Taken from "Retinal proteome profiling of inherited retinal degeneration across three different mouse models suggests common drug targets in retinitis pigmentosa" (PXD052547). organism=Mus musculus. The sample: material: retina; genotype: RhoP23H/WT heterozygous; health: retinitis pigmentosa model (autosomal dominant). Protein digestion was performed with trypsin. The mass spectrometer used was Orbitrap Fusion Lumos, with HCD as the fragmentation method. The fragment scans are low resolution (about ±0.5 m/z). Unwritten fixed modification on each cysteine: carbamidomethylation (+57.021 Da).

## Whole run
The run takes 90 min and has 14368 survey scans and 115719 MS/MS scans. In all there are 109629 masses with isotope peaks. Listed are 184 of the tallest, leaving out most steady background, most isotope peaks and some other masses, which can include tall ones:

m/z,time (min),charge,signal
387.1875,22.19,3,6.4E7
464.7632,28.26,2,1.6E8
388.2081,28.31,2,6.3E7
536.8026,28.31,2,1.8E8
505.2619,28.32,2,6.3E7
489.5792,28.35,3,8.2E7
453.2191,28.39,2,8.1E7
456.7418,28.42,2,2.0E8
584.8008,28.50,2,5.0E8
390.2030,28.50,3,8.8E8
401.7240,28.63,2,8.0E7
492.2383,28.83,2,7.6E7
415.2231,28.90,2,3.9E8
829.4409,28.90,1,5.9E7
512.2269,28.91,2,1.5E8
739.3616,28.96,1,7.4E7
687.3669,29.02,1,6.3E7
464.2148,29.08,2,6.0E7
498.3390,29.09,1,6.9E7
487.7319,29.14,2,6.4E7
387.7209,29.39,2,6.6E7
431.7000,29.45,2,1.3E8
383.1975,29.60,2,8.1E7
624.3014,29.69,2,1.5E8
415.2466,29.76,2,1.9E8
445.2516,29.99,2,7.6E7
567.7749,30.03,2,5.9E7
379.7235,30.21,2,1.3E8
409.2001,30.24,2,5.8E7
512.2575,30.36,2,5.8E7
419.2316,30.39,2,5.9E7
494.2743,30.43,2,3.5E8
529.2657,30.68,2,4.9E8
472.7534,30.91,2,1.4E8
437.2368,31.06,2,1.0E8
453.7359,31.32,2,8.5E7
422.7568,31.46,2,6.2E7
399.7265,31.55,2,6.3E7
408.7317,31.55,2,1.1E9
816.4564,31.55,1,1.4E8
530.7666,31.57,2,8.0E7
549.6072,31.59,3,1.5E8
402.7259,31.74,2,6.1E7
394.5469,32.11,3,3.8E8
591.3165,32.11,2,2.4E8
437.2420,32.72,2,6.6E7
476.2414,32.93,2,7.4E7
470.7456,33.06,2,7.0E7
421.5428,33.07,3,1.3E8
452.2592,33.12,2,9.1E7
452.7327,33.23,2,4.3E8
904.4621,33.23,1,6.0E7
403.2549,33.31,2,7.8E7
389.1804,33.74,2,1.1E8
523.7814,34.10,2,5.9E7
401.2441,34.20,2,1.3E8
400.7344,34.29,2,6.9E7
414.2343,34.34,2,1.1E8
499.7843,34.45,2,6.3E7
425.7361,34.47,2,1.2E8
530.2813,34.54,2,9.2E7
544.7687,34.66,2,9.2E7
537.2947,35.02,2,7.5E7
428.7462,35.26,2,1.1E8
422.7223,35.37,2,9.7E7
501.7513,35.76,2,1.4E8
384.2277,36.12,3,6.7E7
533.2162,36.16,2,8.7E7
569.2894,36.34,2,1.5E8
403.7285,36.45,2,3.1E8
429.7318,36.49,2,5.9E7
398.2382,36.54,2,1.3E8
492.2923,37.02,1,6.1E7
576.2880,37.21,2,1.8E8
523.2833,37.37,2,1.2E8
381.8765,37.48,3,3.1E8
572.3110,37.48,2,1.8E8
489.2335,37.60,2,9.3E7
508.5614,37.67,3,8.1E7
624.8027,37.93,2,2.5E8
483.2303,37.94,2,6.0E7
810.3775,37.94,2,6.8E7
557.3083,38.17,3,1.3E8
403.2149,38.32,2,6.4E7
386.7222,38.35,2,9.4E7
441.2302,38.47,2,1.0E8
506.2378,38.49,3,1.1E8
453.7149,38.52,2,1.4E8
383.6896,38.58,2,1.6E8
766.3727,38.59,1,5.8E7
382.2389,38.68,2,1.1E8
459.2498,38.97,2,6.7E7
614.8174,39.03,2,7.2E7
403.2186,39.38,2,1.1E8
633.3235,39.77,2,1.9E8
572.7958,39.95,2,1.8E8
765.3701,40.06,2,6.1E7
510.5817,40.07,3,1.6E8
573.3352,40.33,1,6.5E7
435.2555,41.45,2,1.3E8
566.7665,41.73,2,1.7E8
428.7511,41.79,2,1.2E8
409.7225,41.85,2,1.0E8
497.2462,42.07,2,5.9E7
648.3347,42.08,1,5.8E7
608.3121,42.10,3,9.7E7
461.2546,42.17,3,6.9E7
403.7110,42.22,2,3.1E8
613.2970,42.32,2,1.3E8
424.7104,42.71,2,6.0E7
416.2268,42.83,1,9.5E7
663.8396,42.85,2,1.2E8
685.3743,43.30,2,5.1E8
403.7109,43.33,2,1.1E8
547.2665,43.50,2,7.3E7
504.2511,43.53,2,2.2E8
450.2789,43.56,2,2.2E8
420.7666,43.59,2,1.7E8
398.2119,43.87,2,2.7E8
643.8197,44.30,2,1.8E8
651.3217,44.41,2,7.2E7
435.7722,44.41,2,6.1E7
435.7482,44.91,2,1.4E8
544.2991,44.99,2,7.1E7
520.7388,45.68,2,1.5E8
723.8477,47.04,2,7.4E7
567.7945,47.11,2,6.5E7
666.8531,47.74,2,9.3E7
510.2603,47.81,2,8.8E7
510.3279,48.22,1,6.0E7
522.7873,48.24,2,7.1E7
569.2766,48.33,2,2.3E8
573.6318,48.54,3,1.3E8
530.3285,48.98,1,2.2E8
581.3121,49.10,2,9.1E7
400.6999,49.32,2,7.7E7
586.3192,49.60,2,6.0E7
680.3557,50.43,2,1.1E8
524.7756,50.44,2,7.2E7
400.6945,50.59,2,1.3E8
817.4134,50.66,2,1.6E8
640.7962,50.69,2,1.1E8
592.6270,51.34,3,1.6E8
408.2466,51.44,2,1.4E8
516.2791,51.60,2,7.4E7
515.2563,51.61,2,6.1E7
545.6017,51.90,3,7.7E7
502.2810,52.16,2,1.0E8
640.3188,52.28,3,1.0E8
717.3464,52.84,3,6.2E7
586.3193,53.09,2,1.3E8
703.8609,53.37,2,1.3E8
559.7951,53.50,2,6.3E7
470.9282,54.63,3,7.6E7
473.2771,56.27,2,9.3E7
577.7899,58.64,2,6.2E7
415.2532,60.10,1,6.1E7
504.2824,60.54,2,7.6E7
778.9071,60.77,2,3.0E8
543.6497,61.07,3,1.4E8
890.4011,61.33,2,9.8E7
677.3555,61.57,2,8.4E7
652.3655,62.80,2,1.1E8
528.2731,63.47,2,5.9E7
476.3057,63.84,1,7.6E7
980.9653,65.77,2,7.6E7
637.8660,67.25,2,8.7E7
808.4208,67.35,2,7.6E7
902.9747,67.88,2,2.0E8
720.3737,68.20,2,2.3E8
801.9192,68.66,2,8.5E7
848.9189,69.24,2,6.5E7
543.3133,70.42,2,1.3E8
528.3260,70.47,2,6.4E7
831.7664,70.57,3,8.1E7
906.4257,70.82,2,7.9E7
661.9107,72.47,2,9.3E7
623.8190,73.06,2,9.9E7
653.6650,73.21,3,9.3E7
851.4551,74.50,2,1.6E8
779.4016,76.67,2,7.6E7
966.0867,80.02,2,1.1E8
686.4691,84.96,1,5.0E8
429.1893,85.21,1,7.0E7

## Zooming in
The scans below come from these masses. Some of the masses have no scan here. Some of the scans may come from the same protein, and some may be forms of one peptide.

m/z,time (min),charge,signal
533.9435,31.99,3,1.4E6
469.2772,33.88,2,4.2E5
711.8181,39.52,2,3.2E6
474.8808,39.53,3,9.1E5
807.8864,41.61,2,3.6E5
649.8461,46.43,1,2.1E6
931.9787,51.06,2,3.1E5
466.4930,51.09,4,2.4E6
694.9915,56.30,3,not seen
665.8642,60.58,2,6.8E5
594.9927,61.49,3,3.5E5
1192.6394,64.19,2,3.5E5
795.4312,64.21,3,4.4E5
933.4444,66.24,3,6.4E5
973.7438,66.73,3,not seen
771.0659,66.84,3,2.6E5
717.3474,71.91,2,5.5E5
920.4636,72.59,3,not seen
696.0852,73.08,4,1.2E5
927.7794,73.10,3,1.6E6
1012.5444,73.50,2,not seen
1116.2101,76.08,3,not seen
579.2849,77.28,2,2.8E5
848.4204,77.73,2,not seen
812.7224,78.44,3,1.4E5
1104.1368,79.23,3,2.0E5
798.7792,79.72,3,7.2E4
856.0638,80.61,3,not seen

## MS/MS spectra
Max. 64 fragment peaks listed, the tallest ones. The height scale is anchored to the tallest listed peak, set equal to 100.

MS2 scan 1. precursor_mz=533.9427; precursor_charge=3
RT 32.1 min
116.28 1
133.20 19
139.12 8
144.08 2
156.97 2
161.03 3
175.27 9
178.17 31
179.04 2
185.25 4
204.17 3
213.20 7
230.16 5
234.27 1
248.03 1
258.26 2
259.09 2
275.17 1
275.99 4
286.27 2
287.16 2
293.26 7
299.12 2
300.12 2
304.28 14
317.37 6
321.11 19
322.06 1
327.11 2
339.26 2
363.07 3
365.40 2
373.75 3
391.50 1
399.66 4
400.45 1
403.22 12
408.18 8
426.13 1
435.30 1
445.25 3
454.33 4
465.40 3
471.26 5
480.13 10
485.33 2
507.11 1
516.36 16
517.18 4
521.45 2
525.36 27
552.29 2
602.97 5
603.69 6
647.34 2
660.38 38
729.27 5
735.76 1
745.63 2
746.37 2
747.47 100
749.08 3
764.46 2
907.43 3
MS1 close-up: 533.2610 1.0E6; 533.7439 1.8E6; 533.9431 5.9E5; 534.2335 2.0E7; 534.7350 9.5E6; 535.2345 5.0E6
Fragment annotation: 175.27 -> y1 +R | 403.22 -> b4
Candidates:
#1 EESGGVAVAAAGPGSGKR - likely
#2 KTSISSM[+15.9949]RTSISER via the M+1 peak - unlikely
Another sequence also explains some of the peaks.
From: Lysine-specific demethylase 6B (Kdm6b, Q5NCY0), if the peptide is right

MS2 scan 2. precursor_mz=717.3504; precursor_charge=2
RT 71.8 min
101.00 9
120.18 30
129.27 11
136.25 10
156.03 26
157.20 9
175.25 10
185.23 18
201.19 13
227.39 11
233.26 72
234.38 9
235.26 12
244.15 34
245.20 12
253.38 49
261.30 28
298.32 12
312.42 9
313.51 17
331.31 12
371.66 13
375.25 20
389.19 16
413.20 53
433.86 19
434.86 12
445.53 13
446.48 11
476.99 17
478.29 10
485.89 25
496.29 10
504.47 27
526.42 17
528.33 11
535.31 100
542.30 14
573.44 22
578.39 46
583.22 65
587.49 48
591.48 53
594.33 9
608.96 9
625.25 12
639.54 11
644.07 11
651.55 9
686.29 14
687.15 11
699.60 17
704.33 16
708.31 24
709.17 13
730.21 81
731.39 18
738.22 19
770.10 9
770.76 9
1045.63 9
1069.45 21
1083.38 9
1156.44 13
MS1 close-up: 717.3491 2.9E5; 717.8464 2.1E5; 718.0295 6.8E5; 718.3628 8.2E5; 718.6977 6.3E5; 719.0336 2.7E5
Fragment annotation: 175.25 -> y1 +R | 375.25 -> y3 +LS | 591.48 -> y5 +ES | 704.33 -> y6 +I | 244.15 -> b2 +QD | 504.47 -> b4 +M[+15.9949]L | 730.21 -> b6 +PE | 583.22 -> b5-H2O | 101.00 -> a1 | 573.44 -> y5-H2O or a5 | 708.31 -> p-H2O^2 | 731.39 -> b6 iso1
Candidates:
#1 QDM[+15.9949]LPEIESLSR - confident
From: Cadherin-20 (Cdh20, Q9Z0M3)

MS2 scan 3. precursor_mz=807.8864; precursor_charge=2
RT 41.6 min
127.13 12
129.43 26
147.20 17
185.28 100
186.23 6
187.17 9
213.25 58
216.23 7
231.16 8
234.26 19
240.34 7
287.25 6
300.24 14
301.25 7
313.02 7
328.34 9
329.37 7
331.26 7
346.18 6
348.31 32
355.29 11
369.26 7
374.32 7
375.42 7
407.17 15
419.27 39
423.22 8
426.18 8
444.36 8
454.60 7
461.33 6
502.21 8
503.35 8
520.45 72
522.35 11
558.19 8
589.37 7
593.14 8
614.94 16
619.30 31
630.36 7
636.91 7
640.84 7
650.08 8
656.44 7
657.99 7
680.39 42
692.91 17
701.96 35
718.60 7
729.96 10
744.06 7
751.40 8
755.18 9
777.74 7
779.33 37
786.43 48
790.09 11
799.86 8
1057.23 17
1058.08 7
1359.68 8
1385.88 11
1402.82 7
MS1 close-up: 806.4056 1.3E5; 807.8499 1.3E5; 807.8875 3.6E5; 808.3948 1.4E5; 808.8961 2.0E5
Fragment annotation: 147.20 -> y1 +K | 234.26 -> y2 +S | 348.31 -> y3 +N | 419.27 -> y4 +A | 520.45 -> y5 +T | 619.30 -> y6 +V | 779.33 -> y7 +C | 1057.23 -> y9 +DY | 614.94 -> y10^2 +K[+43.0058] | 1402.82 -> y12 +SS | 701.96 -> y12^2 | 751.40 -> y13^2 +V | 213.25 -> b2 +IV | 300.24 -> b3 +S | 558.19 -> b5 +SK[+43.0058] | 216.23 -> y2-H2O | 331.26 -> y3-NH3 | 502.21 -> y5-H2O | 503.35 -> y5-NH3 | 692.91 -> y12-H2O^2 | 369.26 -> b4-H2O | 656.44 -> b6-NH3 | 185.28 -> a2 | 799.86 -> p-NH3^2 | 1058.08 -> y9 iso1
Candidates:
#1 IVSSK[+43.0058]DYCVTANSK - probable
From: L-lactate dehydrogenase A chain (Ldha, P06151)

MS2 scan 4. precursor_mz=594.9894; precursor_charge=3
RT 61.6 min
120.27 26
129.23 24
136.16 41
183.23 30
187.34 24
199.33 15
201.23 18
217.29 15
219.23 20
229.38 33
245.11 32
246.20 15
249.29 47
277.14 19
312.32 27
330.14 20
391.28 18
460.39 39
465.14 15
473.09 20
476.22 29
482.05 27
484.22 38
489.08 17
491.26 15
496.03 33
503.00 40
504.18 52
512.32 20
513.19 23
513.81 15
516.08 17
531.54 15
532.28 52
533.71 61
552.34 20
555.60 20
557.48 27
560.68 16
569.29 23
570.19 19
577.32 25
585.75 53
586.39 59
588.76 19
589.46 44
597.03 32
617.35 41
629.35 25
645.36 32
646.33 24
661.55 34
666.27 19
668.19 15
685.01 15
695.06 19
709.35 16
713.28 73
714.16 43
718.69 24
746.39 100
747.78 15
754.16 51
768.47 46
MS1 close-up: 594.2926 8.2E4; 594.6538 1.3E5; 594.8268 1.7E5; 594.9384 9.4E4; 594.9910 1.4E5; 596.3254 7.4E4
Fragment annotation: 709.35 -> y6 | 460.39 -> y8^2 +PI | 496.03 -> y9^2 +A | 569.29 -> y10^2 +F | 484.22 -> y13^3 +PTN | 754.16 -> y14^2 +G | 503.00 -> y14^3 | 277.14 -> b2 +LY | 532.28 -> b5 +GPT | 629.35 -> b6-NH3 | 249.29 -> a2 | 120.27 -> imm F | 136.16 -> imm Y
Candidates:
#1 LYGPTNFAPIINHVAR - possible
From: Copine-1 (Cpne1, Q8C166), if the peptide is right

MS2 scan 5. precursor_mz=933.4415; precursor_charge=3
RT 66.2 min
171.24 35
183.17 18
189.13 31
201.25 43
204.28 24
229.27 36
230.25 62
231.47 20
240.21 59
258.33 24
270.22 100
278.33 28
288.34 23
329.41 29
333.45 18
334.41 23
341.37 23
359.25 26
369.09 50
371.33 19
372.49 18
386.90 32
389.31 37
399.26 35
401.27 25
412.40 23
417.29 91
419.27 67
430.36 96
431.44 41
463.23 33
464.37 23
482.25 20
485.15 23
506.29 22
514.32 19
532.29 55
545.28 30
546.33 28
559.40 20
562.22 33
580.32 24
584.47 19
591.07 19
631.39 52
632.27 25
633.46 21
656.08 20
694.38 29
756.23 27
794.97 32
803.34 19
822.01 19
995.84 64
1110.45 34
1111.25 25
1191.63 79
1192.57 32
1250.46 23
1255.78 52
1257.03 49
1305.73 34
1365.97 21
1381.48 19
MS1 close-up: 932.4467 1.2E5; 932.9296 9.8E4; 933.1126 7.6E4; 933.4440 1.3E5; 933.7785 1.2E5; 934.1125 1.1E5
Fragment annotation: 204.28 -> y2 +GK | 419.27 -> y4 +SQ | 532.29 -> y5 +I | 631.39 -> y6 +V | 756.23 -> y14^2 | 995.84 -> y18^2 | 1255.78 -> y22^2 | 189.13 -> b2 +ST | 288.34 -> b3 +V | 417.29 -> b4 +E | 580.32 -> b5 +Y | 694.38 -> b6 +N | 401.27 -> y4-H2O | 399.26 -> b4-H2O | 514.32 -> y5-H2O or y10^2 | 632.27 -> y6 iso1
Candidates:
#1 STVEYNIFEGM[+15.9949]ECHGSPLVVISQGK via the M+1 peak - possible
#2 STVEYN[+0.9840]IFEGM[+15.9949]ECHGSPLVVISQGK - unlikely
The 1 Da shift has two readings: isotope or deamidation.
From: Dihydropyrimidinase-related protein 1 (Crmp1, P97427)

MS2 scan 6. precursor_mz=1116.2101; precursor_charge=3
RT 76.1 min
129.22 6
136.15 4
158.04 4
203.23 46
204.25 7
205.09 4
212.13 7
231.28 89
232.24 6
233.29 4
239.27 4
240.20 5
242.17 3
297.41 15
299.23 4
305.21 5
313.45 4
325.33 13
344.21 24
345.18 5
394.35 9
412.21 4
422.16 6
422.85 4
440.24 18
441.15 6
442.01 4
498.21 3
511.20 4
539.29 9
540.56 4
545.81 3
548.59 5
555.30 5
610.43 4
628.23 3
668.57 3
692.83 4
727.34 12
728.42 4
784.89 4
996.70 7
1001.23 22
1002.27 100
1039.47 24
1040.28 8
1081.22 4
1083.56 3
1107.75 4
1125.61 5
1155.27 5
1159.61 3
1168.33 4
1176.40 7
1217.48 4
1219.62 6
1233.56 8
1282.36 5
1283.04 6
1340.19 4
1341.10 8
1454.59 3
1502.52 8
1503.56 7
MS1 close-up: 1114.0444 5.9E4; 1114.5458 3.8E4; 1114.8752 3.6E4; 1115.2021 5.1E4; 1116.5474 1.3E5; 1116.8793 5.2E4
Fragment annotation: 305.21 -> y3 +GTK | 1125.61 -> y20^2 | 1176.40 -> y21^2 +T | 1340.19 -> y24^2 +DVN | 1502.52 -> y28^2 | 1002.27 -> y28^3 | 231.28 -> b2 +MV | 344.21 -> b3 +I | 498.21 -> b5 +PG | 555.30 -> b6 +G | 668.57 -> b7 +I | 996.70 -> b10 +DVN | 1159.61 -> b22^2 | 129.22 -> y1-H2O | 203.23 -> a2 | 136.15 -> imm Y
Candidates:
#1 MVIPGGIDVNTYLQKPSQGMTSADDFFQ[+0.9840]GTK - likely
From: Dihydropyrimidinase-related protein 1 (Crmp1, P97427), if the peptide is right

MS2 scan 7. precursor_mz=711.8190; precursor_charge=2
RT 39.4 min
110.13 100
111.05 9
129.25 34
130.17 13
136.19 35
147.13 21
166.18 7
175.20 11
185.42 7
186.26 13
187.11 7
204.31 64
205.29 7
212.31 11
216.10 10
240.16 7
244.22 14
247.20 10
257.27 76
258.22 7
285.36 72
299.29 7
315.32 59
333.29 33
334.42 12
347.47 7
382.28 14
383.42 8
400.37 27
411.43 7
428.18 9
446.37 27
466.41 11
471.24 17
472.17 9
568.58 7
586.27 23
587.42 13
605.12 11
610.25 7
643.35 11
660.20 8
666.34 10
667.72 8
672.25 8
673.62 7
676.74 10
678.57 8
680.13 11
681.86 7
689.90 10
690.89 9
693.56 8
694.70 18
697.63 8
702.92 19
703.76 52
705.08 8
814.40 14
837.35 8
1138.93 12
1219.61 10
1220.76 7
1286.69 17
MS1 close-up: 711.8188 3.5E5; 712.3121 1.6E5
Fragment annotation: 147.13 -> y1 +K | 204.31 -> y2 +G | 333.29 -> y3 +E | 446.37 -> y4 +I | 666.34 -> y6 +GY | 837.35 -> y8 +GN | 285.36 -> b2 +HF | 400.37 -> b3 +D | 471.24 -> b4 +A | 586.27 -> b5 +D | 643.35 -> b6 +G | 814.40 -> b8 +NG | 1219.61 -> b11 +YIE | 129.25 -> y1-H2O | 186.26 -> y2-H2O | 315.32 -> y3-H2O | 382.28 -> b3-H2O | 257.27 -> a2 | 702.92 -> p-H2O^2 | 703.76 -> p-NH3^2 | 136.19 -> imm Y | 1220.76 -> b11 iso1
Candidates:
#1 HFDADGNGYIEGK - confident
From: Calretinin (Calb2, Q08331)

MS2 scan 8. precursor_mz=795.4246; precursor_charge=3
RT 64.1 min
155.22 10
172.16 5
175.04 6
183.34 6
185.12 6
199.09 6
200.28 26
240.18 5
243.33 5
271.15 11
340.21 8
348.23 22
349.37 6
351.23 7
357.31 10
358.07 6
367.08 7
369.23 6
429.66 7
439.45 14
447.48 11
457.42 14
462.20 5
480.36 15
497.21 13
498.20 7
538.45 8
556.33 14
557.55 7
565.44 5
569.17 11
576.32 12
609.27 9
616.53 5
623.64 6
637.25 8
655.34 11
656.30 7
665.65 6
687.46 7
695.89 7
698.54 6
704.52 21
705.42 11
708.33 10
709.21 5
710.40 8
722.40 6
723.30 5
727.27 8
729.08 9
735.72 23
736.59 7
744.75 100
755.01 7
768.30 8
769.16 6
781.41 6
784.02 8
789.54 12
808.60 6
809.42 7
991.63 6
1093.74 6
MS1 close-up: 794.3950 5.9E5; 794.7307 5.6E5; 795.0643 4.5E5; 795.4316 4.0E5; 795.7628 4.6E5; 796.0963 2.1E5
Fragment annotation: 348.23 -> y3 +NSK | 447.48 -> y4 +V | 576.32 -> y5 +E | 704.52 -> y6 +Q | 991.63 -> y9 +TSV | 695.89 -> y13^2 | 744.75 -> y14^2 +P | 200.28 -> b2 +AQ | 271.15 -> b3 +A | 457.42 -> b5 +SV | 556.33 -> b6 +V | 655.34 -> b7 +V | 340.21 -> b4-H2O | 538.45 -> b6-H2O | 172.16 -> a2 | 243.33 -> a3 | 789.54 -> p-H2O^3 | 705.42 -> y6 iso1
Candidates:
#1 AQASVVVLEPGTIQTSVQEVNSK - confident
From: Basigin (Bsg, P18572)

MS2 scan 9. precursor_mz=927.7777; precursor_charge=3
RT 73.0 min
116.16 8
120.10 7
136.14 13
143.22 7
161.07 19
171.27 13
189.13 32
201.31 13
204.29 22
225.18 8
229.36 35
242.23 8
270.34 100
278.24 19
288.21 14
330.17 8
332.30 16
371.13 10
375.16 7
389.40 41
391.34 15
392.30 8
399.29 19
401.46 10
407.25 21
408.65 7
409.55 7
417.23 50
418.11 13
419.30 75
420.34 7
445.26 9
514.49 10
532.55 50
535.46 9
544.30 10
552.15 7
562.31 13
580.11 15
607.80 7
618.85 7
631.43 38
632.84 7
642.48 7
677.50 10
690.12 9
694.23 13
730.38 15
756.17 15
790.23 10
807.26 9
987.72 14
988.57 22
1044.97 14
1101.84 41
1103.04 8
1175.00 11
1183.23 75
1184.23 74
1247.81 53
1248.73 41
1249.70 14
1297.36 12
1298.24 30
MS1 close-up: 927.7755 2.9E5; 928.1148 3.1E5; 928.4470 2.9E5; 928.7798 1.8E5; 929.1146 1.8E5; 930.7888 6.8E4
Fragment annotation: 204.29 -> y2 +GK | 332.30 -> y3 +Q | 419.30 -> y4 +S | 532.55 -> y5 +I | 631.43 -> y6 +V | 730.38 -> y7 +V | 756.17 -> y14^2 | 1044.97 -> y19^2 | 1101.84 -> y20^2 +N | 1183.23 -> y21^2 +Y | 1247.81 -> y22^2 +E | 1297.36 -> y23^2 +V | 189.13 -> b2 +ST | 288.21 -> b3 +V | 417.23 -> b4 +E | 580.11 -> b5 +Y | 694.23 -> b6 +N | 807.26 -> b7 +I | 171.27 -> b2-H2O | 399.29 -> b4-H2O | 562.31 -> b5-H2O | 161.07 -> a2 | 514.49 -> y10^2 or y5-H2O | 120.10 -> imm F | 136.14 -> imm Y | 418.11 -> b4 iso1 | 420.34 -> y4 iso1
Candidates:
#1 STVEYNIFEGMECHGSPLVVISQGK - confident
From: Dihydropyrimidinase-related protein 1 (Crmp1, P97427)

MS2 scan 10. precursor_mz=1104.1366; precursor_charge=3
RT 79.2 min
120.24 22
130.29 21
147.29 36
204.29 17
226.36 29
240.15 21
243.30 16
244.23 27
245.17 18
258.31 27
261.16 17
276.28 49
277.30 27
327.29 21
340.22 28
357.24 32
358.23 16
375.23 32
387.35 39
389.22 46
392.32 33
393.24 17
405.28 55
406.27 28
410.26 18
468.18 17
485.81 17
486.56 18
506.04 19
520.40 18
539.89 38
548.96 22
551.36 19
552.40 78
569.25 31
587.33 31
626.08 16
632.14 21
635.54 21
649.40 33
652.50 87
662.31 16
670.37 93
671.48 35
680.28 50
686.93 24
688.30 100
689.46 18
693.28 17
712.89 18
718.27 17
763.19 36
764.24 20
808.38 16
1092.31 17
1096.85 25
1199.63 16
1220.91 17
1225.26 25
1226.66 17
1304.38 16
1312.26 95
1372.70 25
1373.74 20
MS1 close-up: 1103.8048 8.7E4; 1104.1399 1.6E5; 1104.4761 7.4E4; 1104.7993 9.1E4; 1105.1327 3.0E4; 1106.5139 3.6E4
Fragment annotation: 147.29 -> y1 +K | 276.28 -> y2 +E | 405.28 -> y3 +E | 552.40 -> y4 +F | 680.28 -> y5 +Q | 808.38 -> y6 +Q | 548.96 -> y8^2 +QC | 1372.70 -> y10 +FE | 686.93 -> y10^2 | 1199.63 -> y18^2 | 1312.26 -> y20^2 +PQ | 243.30 -> b2 +EL | 587.33 -> b5 +DQT | 688.30 -> b6 +T | 258.31 -> y2-H2O | 662.31 -> y5-H2O | 340.22 -> b3-H2O | 468.18 -> b4-H2O | 569.25 -> b5-H2O | 670.37 -> b6-H2O | 120.24 -> imm F | 671.48 -> b6-H2O iso1 | 689.46 -> b6 iso1 | 1373.74 -> y10 iso1
Candidates:
#1 ELDQTTPQYMEN[+0.9840]MEQVFEQCQQFEEK - unlikely
#2 ELDQTTPQYMENMEQVFEQCQQFEEK via the M+1 peak - unlikely
#3 ELDQTTPQYMENMEQ[+0.9840]VFEQCQQFEEK - unlikely
#4 ELDQTTPQ[+0.9840]YMENMEQVFEQCQQFEEK - unlikely
From: Protein kinase C and casein kinase substrate in neurons protein 2 (Pacsin2, Q9WVE8)

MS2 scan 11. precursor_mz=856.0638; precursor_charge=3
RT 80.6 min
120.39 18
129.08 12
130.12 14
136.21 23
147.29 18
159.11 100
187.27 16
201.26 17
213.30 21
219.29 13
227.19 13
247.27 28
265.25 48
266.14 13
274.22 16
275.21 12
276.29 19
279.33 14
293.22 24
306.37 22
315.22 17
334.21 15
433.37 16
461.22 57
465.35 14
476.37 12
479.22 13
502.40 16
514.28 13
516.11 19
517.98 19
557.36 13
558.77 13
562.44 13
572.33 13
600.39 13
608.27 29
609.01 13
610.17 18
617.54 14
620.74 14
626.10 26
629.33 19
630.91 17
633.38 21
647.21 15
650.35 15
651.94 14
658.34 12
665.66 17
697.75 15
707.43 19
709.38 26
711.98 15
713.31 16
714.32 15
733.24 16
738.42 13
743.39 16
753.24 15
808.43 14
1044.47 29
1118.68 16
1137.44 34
Fragment annotation: 147.29 -> y1 +K | 276.29 -> y2 +E | 600.39 -> y9^2 | 1044.47 -> y17^2 | 293.22 -> b2 +EY | 479.22 -> b3 +W | 502.40 -> y4-H2O | 461.22 -> b3-H2O | 608.27 -> b4-H2O | 707.43 -> b5-H2O | 265.25 -> a2 | 1137.44 -> y18^2 or b18-H2O^2 | 136.21 -> imm Y | 159.11 -> imm W
Candidates:
#1 EYWFVLTAEN[+0.9840]LSWYKDDEEK - possible
#2 EYWFVLTAENLSWYKDDEEK via the M+1 peak - unlikely
The 1 Da shift has two readings: isotope or deamidation.
From: Dynamin-1 (Dnm1, P39053), if the peptide is right

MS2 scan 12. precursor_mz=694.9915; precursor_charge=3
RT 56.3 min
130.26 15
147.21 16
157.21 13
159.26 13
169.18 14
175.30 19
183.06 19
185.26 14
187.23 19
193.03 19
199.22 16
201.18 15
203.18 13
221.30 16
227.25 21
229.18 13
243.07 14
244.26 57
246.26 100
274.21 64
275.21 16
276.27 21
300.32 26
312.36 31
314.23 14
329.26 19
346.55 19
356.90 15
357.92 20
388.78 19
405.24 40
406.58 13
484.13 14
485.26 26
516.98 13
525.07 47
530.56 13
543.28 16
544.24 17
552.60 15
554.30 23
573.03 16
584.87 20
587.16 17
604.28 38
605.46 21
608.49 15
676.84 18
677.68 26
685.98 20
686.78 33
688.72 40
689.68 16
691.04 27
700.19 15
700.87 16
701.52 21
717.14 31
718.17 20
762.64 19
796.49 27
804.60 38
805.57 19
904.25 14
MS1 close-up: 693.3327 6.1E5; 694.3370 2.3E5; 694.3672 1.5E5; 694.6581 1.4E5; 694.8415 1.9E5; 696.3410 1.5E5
Fragment annotation: 175.30 -> y1 +R | 312.36 -> y2 +H | 221.30 -> y3^2 +E | 554.30 -> y4 +L | 525.07 -> y8^2 | 274.21 -> b2 +CL | 405.24 -> b3 +M | 246.26 -> a2 | 688.72 -> p-H2O^3
Candidates:
#1 CLMSPENSDPLFHLEHR via the M+1 peak - probable
From: Guanylate cyclase soluble subunit beta-1 (Gucy1b1, O54865)

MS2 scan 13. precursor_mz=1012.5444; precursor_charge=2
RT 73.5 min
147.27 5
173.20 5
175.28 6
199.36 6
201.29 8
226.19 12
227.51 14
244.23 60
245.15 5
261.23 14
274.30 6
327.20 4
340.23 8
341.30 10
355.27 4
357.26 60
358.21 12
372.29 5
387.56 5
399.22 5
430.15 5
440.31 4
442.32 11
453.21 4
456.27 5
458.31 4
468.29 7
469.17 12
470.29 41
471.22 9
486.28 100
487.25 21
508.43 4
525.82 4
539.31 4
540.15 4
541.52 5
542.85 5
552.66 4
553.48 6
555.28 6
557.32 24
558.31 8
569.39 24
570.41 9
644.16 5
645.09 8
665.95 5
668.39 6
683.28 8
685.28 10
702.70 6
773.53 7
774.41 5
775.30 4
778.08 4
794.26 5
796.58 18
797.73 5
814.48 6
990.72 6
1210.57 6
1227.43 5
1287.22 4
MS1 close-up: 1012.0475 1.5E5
Fragment annotation: 147.27 -> y1 +K | 261.23 -> y2 +N | 486.28 -> y4 +PQ | 557.32 -> y5 +A | 685.28 -> y6 +Q | 814.48 -> y7 +E | 778.08 -> y13^2 | 244.23 -> b2 +DQ | 357.26 -> b3 +L | 470.29 -> b4 +I | 569.39 -> b5 +V | 372.29 -> y3-NH3 | 468.29 -> y4-H2O | 539.31 -> y5-H2O | 668.39 -> y6-NH3 | 226.19 -> b2-H2O | 340.23 -> b3-NH3 | 453.21 -> b4-NH3 | 442.32 -> a4 | 358.21 -> b3 iso1 | 471.22 -> b4 iso1 | 487.25 -> y4 iso1 | 558.31 -> y5 iso1 | 570.41 -> b5 iso1
Candidates:
#1 DQLIVDLLK[+43.0058]EEQAPQNK - probable
From: L-lactate dehydrogenase A chain (Ldha, P06151) (or a close relative)

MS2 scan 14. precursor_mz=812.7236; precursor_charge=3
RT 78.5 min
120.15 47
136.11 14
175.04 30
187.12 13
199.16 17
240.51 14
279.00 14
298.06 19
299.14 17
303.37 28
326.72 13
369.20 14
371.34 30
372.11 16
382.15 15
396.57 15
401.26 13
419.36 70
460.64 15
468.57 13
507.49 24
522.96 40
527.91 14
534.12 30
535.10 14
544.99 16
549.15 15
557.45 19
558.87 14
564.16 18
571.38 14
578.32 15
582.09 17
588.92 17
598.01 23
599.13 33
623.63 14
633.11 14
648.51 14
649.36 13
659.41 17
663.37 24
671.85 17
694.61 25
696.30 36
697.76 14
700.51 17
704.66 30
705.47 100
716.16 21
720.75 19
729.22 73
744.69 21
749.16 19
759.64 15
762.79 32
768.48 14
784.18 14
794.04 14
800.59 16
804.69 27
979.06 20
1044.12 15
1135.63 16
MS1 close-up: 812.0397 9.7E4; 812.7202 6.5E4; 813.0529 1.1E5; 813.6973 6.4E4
Fragment annotation: 175.04 -> y1 +R | 419.36 -> y3 +PF | 648.51 -> y5 +ND | 705.47 -> y6 +G | 804.69 -> y7 +V | 1135.63 -> y10 +SED | 371.34 -> b3 +CPL | 522.96 -> b9^2 | 759.64 -> b13^2 | 401.26 -> y3-H2O | 557.45 -> a5 | 120.15 -> imm F
Candidates:
#1 CPLLTAQFLEQSEDVGNDPFR - confident
From: Glomulin (Glmn, Q8BZM1)

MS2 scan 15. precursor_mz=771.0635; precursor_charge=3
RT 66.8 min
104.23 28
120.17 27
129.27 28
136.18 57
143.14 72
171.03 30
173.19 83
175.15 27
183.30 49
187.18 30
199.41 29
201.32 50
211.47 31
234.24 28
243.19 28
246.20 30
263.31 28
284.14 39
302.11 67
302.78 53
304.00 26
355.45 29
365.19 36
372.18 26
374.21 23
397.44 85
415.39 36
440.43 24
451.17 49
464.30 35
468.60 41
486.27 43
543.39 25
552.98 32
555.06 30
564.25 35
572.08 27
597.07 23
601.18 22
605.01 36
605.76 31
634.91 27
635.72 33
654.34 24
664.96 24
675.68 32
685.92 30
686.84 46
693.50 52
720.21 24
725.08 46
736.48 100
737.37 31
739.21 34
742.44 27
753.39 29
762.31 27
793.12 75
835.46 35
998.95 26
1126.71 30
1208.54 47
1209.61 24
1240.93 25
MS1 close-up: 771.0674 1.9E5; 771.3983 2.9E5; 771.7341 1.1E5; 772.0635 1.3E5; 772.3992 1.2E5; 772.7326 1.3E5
Fragment annotation: 234.24 -> y2 +SK | 365.19 -> y3 +M | 464.30 -> y4 +V | 736.48 -> y6 +TK[+43.0058] | 835.46 -> y7 +V | 1208.54 -> y10 +PLY | 605.01 -> y10^2 | 201.32 -> b2 +SI | 302.11 -> b3 +T | 415.39 -> b4 +I | 486.27 -> b5 +A | 601.18 -> b11^2 | 739.21 -> b13^2 +LY | 284.14 -> b3-H2O | 543.39 -> b10-H2O^2 | 173.19 -> a2 | 104.23 -> imm M | 136.18 -> imm Y | 737.37 -> y6 iso1 | 1209.61 -> y10 iso1
Candidates:
#1 SITIANQTNCPLYVTK[+43.0058]VMSK - probable
From: Dihydropyrimidinase-related protein 2 (Dpysl2, O08553)

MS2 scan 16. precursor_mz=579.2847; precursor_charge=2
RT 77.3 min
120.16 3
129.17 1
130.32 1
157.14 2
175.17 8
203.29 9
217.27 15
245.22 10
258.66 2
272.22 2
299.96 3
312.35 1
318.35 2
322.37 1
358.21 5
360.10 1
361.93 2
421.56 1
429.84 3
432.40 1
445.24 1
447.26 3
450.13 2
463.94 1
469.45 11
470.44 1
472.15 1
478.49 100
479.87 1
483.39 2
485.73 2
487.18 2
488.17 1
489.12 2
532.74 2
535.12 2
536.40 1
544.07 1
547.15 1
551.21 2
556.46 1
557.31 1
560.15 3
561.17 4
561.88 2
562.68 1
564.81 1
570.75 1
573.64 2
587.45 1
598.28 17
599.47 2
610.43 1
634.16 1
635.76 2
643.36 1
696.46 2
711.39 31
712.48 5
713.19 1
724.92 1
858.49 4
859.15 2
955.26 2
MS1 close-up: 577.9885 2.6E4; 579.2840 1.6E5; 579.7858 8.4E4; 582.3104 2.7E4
Fragment annotation: 598.28 -> y4 | 711.39 -> y5 +L | 858.49 -> y6 +F | 429.84 -> y6^2 | 478.49 -> y7^2 +P | 203.29 -> b2 +SD | 447.26 -> b4 +PF | 560.15 -> b5 +L | 157.14 -> y1-H2O | 272.22 -> a3 | 175.17 -> y1 or a2 | 469.45 -> y3 or y7-H2O^2 | 120.16 -> imm F | 599.47 -> y4 iso1 | 712.48 -> y5 iso1
Candidates:
#1 SDPFLEFFR - confident
From: Copine-1 (Cpne1, Q8C166)

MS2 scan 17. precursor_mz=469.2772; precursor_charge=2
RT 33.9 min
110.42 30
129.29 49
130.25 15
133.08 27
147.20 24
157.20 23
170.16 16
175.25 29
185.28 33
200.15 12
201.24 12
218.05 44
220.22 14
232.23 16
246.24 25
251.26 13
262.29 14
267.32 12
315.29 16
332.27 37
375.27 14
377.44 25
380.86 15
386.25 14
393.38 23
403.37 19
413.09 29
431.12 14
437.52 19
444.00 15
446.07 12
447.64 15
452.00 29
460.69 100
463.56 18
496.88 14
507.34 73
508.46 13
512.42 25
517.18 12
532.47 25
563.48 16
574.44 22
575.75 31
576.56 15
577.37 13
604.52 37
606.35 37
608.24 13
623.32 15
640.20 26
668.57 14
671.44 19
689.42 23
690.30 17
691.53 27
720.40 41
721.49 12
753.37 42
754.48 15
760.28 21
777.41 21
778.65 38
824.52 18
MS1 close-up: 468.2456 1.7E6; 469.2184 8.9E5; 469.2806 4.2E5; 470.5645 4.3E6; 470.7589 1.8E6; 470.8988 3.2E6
Fragment annotation: 147.20 -> y1 +K | 262.29 -> y2 +D | 375.27 -> y3 +L | 512.42 -> y4 +H | 753.37 -> y6 +IQ | 377.44 -> y6^2 | 824.52 -> y7 +A | 185.28 -> b2 +IA | 563.48 -> b5 +IQH | 129.29 -> y1-H2O | 157.20 -> a2 | 460.69 -> p-H2O^2 | 110.42 -> imm H | 754.48 -> y6 iso1
Candidates:
#1 IAIQHLDK - probable
From: T-complex protein 1 subunit epsilon (Cct5, P80316)

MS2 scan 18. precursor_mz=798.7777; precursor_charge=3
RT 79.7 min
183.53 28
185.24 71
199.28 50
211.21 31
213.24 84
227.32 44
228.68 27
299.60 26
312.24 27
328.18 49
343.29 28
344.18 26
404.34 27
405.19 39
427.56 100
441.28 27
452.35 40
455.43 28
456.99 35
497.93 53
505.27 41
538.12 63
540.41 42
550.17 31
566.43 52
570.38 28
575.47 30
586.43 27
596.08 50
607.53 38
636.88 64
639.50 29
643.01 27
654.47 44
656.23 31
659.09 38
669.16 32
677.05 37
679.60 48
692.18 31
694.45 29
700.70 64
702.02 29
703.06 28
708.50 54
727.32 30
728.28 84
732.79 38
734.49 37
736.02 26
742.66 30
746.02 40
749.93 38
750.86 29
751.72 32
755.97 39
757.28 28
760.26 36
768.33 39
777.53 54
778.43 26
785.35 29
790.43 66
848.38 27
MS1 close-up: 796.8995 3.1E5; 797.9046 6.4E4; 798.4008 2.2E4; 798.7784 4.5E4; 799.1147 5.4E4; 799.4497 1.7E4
Fragment annotation: 404.34 -> y4 | 505.27 -> y5 +T | 777.53 -> y7 +K[+43.0058]T | 596.08 -> y11^2 | 213.24 -> b2 +VL | 312.24 -> b3 +V | 540.41 -> b5 +DI | 654.47 -> b6 +N | 185.24 -> a2 | 778.43 -> y7 iso1
Candidates:
#1 VLVDINNPEPLIQTAK[+43.0058]TTLGSK - probable
#2 VLVDINNPEPLIQTAKTTLGSK[+43.0058] - unlikely
Same sequence; the site is what is uncertain.
From: T-complex protein 1 subunit epsilon (Cct5, P80316)

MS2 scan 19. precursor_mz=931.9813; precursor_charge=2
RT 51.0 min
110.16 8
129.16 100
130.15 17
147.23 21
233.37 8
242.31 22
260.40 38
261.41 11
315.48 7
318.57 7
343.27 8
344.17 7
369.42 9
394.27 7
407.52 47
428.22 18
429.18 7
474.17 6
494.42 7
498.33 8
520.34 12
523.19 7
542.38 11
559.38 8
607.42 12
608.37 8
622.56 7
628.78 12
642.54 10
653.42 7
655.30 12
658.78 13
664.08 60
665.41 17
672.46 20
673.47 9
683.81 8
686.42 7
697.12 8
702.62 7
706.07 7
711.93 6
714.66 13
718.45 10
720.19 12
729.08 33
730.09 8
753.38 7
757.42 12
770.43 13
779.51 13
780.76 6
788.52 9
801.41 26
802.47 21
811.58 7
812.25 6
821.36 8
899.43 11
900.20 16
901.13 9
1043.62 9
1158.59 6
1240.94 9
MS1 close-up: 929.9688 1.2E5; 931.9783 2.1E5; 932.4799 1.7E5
Fragment annotation: 147.23 -> y1 +K | 260.40 -> y2 +L | 407.52 -> y3 +F | 520.34 -> y4 +L | 607.42 -> y5 +S | 664.08 -> y6 +G | 801.41 -> y7 +H | 718.45 -> y12^2 | 811.58 -> y14^2 +GE | 242.31 -> b2 +LK | 428.22 -> b4 +GE | 559.38 -> b5 +M | 821.36 -> b7 +M[+15.9949]D | 628.78 -> b11^2 | 672.46 -> b12^2 +S | 729.08 -> b13^2 +L | 129.16 -> y1-H2O | 542.38 -> b5-NH3 | 110.16 -> imm H | 429.18 -> b4 iso1
Candidates:
#1 LKGEMM[+15.9949]DLQHGSLFLK - probable
#2 LKGEM[+15.9949]MDLQHGSLFLK - unlikely
Same sequence; the site is what is uncertain.
From: L-lactate dehydrogenase A chain (Ldha, P06151)

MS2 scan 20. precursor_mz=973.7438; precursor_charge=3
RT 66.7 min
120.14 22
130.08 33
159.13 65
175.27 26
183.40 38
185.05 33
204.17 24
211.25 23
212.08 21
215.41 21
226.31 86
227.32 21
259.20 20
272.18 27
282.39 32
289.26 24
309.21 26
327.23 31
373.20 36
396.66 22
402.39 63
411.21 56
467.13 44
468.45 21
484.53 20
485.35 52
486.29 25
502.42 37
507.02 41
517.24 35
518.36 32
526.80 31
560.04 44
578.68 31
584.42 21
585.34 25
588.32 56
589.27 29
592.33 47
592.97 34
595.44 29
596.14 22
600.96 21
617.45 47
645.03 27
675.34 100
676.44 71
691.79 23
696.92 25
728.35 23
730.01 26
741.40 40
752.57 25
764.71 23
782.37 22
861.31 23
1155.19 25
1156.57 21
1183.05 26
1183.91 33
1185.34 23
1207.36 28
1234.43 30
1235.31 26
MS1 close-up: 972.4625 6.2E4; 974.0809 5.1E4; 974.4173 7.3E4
Fragment annotation: 175.27 -> y1 +R | 289.26 -> y2 +N | 402.39 -> y3 +L | 517.24 -> y4 +D | 259.20 -> y4^2 | 588.32 -> y5 +A | 675.34 -> y6 +S | 861.31 -> y7 +W | 1234.43 -> y10 +DEE | 592.33 -> b11^2 | 272.18 -> y2-NH3 | 120.14 -> imm F | 159.13 -> imm W | 1235.31 -> y10 iso1
Candidates:
#1 ANHGPGM[+15.9949]AMNWPQFEDEEWSADLNR via the M+1 peak - likely
#2 ANHGPGM[+15.9949]AMNWPQ[+0.9840]FEDEEWSADLNR - unlikely
#3 ANHGPGMAM[+15.9949]NWPQ[+0.9840]FEDEEWSADLNR - unlikely
From: a variant or close relative of Protein kinase C and casein kinase substrate in neurons protein 2 (Pacsin2, Q9WVE8)

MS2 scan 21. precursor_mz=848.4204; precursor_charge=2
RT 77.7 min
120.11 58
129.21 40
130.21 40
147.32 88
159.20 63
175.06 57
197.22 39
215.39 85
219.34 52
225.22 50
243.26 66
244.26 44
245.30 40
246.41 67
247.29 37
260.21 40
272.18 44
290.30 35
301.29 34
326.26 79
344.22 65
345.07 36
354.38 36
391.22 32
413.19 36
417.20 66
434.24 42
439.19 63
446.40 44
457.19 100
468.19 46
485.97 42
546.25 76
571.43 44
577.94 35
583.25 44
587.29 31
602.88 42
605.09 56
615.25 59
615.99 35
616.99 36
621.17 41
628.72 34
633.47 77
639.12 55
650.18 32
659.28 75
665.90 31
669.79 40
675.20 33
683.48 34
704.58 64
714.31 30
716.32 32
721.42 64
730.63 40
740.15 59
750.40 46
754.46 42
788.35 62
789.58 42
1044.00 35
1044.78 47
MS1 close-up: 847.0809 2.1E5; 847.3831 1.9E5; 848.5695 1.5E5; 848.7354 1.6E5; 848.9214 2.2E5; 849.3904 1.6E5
Fragment annotation: 175.06 -> y1 +R | 417.20 -> y3 +K[+43.0058]A | 546.25 -> y4 +E | 659.28 -> y5 +L | 788.35 -> y6 +E | 468.19 -> b4-H2O | 615.25 -> b5-H2O | 344.22 -> a3 | 120.11 -> imm F
Candidates:
#1 ELENFFQELEK[+43.0058]AR - probable
From: Calretinin (Calb2, Q08331)

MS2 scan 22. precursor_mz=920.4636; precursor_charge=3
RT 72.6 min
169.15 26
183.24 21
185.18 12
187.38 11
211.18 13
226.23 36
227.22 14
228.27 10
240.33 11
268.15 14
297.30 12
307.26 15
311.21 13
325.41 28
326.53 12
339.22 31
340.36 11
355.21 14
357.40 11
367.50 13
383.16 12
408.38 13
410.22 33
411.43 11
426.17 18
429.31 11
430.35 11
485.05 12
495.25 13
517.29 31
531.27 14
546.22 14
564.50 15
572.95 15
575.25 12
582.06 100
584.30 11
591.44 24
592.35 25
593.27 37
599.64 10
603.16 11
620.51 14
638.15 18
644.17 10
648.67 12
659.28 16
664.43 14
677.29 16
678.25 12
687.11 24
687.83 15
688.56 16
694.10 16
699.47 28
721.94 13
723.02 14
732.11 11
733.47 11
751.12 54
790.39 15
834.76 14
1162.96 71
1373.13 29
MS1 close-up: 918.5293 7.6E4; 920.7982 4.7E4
Fragment annotation: 307.26 -> y2 +CK | 517.29 -> y4 +PI | 677.29 -> y5 +C | 339.22 -> y5^2 | 790.39 -> y6 +L | 582.06 -> y10^2 | 531.27 -> b6 | 694.10 -> b14^2 | 659.28 -> y5-H2O | 426.17 -> b5-H2O | 733.47 -> b15-H2O^2
Candidates:
#1 GSTPTSPYSVPQIAPLPSSTLCPICK via the M+1 peak - probable
From: Protein bassoon (Bsn, O88737)

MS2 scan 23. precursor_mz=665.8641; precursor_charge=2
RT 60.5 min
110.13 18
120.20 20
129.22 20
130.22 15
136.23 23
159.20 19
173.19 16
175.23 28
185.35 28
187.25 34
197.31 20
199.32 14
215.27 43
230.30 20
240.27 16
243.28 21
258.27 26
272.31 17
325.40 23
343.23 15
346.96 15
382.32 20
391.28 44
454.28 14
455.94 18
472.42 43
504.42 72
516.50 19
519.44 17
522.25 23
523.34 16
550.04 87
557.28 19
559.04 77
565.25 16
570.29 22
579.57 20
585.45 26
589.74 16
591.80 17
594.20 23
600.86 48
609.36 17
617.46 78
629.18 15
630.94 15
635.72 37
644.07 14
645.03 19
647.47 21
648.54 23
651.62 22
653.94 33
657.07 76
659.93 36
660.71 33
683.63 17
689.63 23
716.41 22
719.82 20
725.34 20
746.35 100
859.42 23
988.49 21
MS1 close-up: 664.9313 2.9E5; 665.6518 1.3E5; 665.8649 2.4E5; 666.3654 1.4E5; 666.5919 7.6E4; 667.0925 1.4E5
Fragment annotation: 175.23 -> y1 +R | 391.28 -> y3 +TD | 504.42 -> y4 +L | 617.46 -> y5 +I | 746.35 -> y6 +E | 988.49 -> y8 +EL | 559.04 -> y9^2 +Q | 215.27 -> b2 +LT | 343.23 -> b3 +Q | 472.42 -> b4 +E | 585.45 -> b5 +L | 197.31 -> b2-H2O | 454.28 -> b4-H2O | 187.25 -> a2 | 657.07 -> p-H2O^2
Candidates:
#1 LTQELEILTDR - confident
From: Guanylate cyclase soluble subunit beta-1 (Gucy1b1, O54865)

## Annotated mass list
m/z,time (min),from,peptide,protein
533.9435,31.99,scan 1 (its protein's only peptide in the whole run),EESGGVAVAAAGPGSGKR (uncertain),"Kdm6b, if the peptide is right (rests on one peptide)"
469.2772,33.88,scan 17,IAIQHLDK,Cct5
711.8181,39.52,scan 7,HFDADGNGYIEGK,Calb2
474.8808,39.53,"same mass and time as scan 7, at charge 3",HFDADGNGYIEGK,Calb2
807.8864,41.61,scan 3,IVSSK[+43.0058]DYCVTANSK,Ldha
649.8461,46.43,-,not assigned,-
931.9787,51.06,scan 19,LKGEMM[+15.9949]DLQHGSLFLK (site uncertain),Ldha
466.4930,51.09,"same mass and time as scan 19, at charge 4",LKGEMM[+15.9949]DLQHGSLFLK (site uncertain),Ldha
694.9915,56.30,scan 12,CLMSPENSDPLFHLEHR via the M+1 peak,Gucy1b1
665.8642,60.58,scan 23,LTQELEILTDR,Gucy1b1
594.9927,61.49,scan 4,LYGPTNFAPIINHVAR (only a guess),"Cpne1, if the peptide is right"
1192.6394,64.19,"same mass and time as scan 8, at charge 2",AQASVVVLEPGTIQTSVQEVNSK,Bsg
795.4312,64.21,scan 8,AQASVVVLEPGTIQTSVQEVNSK,Bsg
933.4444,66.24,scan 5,STVEYNIFEGM[+15.9949]ECHGSPLVVISQGK via the M+1 peak (uncertain),Crmp1
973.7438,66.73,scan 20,ANHGPGM[+15.9949]AMNWPQFEDEEWSADLNR via the M+1 peak (modification uncertain),a variant or close relative of Pacsin2
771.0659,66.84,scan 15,SITIANQTNCPLYVTK[+43.0058]VMSK,Dpysl2
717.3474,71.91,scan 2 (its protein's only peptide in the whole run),QDM[+15.9949]LPEIESLSR,Cdh20 (rests on one peptide)
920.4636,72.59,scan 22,GSTPTSPYSVPQIAPLPSSTLCPICK via the M+1 peak,Bsn
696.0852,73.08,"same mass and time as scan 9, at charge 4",STVEYNIFEGMECHGSPLVVISQGK,Crmp1
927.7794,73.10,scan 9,STVEYNIFEGMECHGSPLVVISQGK,Crmp1
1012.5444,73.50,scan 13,DQLIVDLLK[+43.0058]EEQAPQNK,Ldha (or a close relative)
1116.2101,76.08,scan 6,MVIPGGIDVNTYLQKPSQGMTSADDFFQ[+0.9840]GTK (uncertain),"Crmp1, if the peptide is right"
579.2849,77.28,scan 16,SDPFLEFFR,Cpne1
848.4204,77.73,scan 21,ELENFFQELEK[+43.0058]AR,Calb2
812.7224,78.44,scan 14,CPLLTAQFLEQSEDVGNDPFR,Glmn
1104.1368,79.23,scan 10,ELDQTTPQYMEN[+0.9840]MEQVFEQCQQFEEK (modification uncertain),Pacsin2
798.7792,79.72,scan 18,VLVDINNPEPLIQTAK[+43.0058]TTLGSK (site uncertain),Cct5
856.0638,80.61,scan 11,EYWFVLTAEN[+0.9840]LSWYKDDEEK (only a guess),"Dnm1, if the peptide is right"

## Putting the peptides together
- Scans 3, 13 and 19: 3 peptides of L-lactate dehydrogenase A chain (Ldha, P06151). These scans cover residues 6-22, 58-73 and 77-90 of its 332 residues. 1 of the peptides could also come from a close relative.
- Scans 7 and 21: 2 peptides of Calretinin (Calb2, Q08331). These scans cover residues 27-52 of its 271 residues.
- Scans 10 and 20: 2 peptides of Protein kinase C and casein kinase substrate in neurons protein 2 (Pacsin2, Q9WVE8) or of its close relatives.
- Scans 12 and 23: 2 peptides of Guanylate cyclase soluble subunit beta-1 (Gucy1b1, O54865). These scans cover residues 365-375 and 571-587 of its 620 residues.
- Scans 17 and 18: 2 peptides of T-complex protein 1 subunit epsilon (Cct5, P80316). These scans cover residues 143-150 and 155-176 of its 541 residues.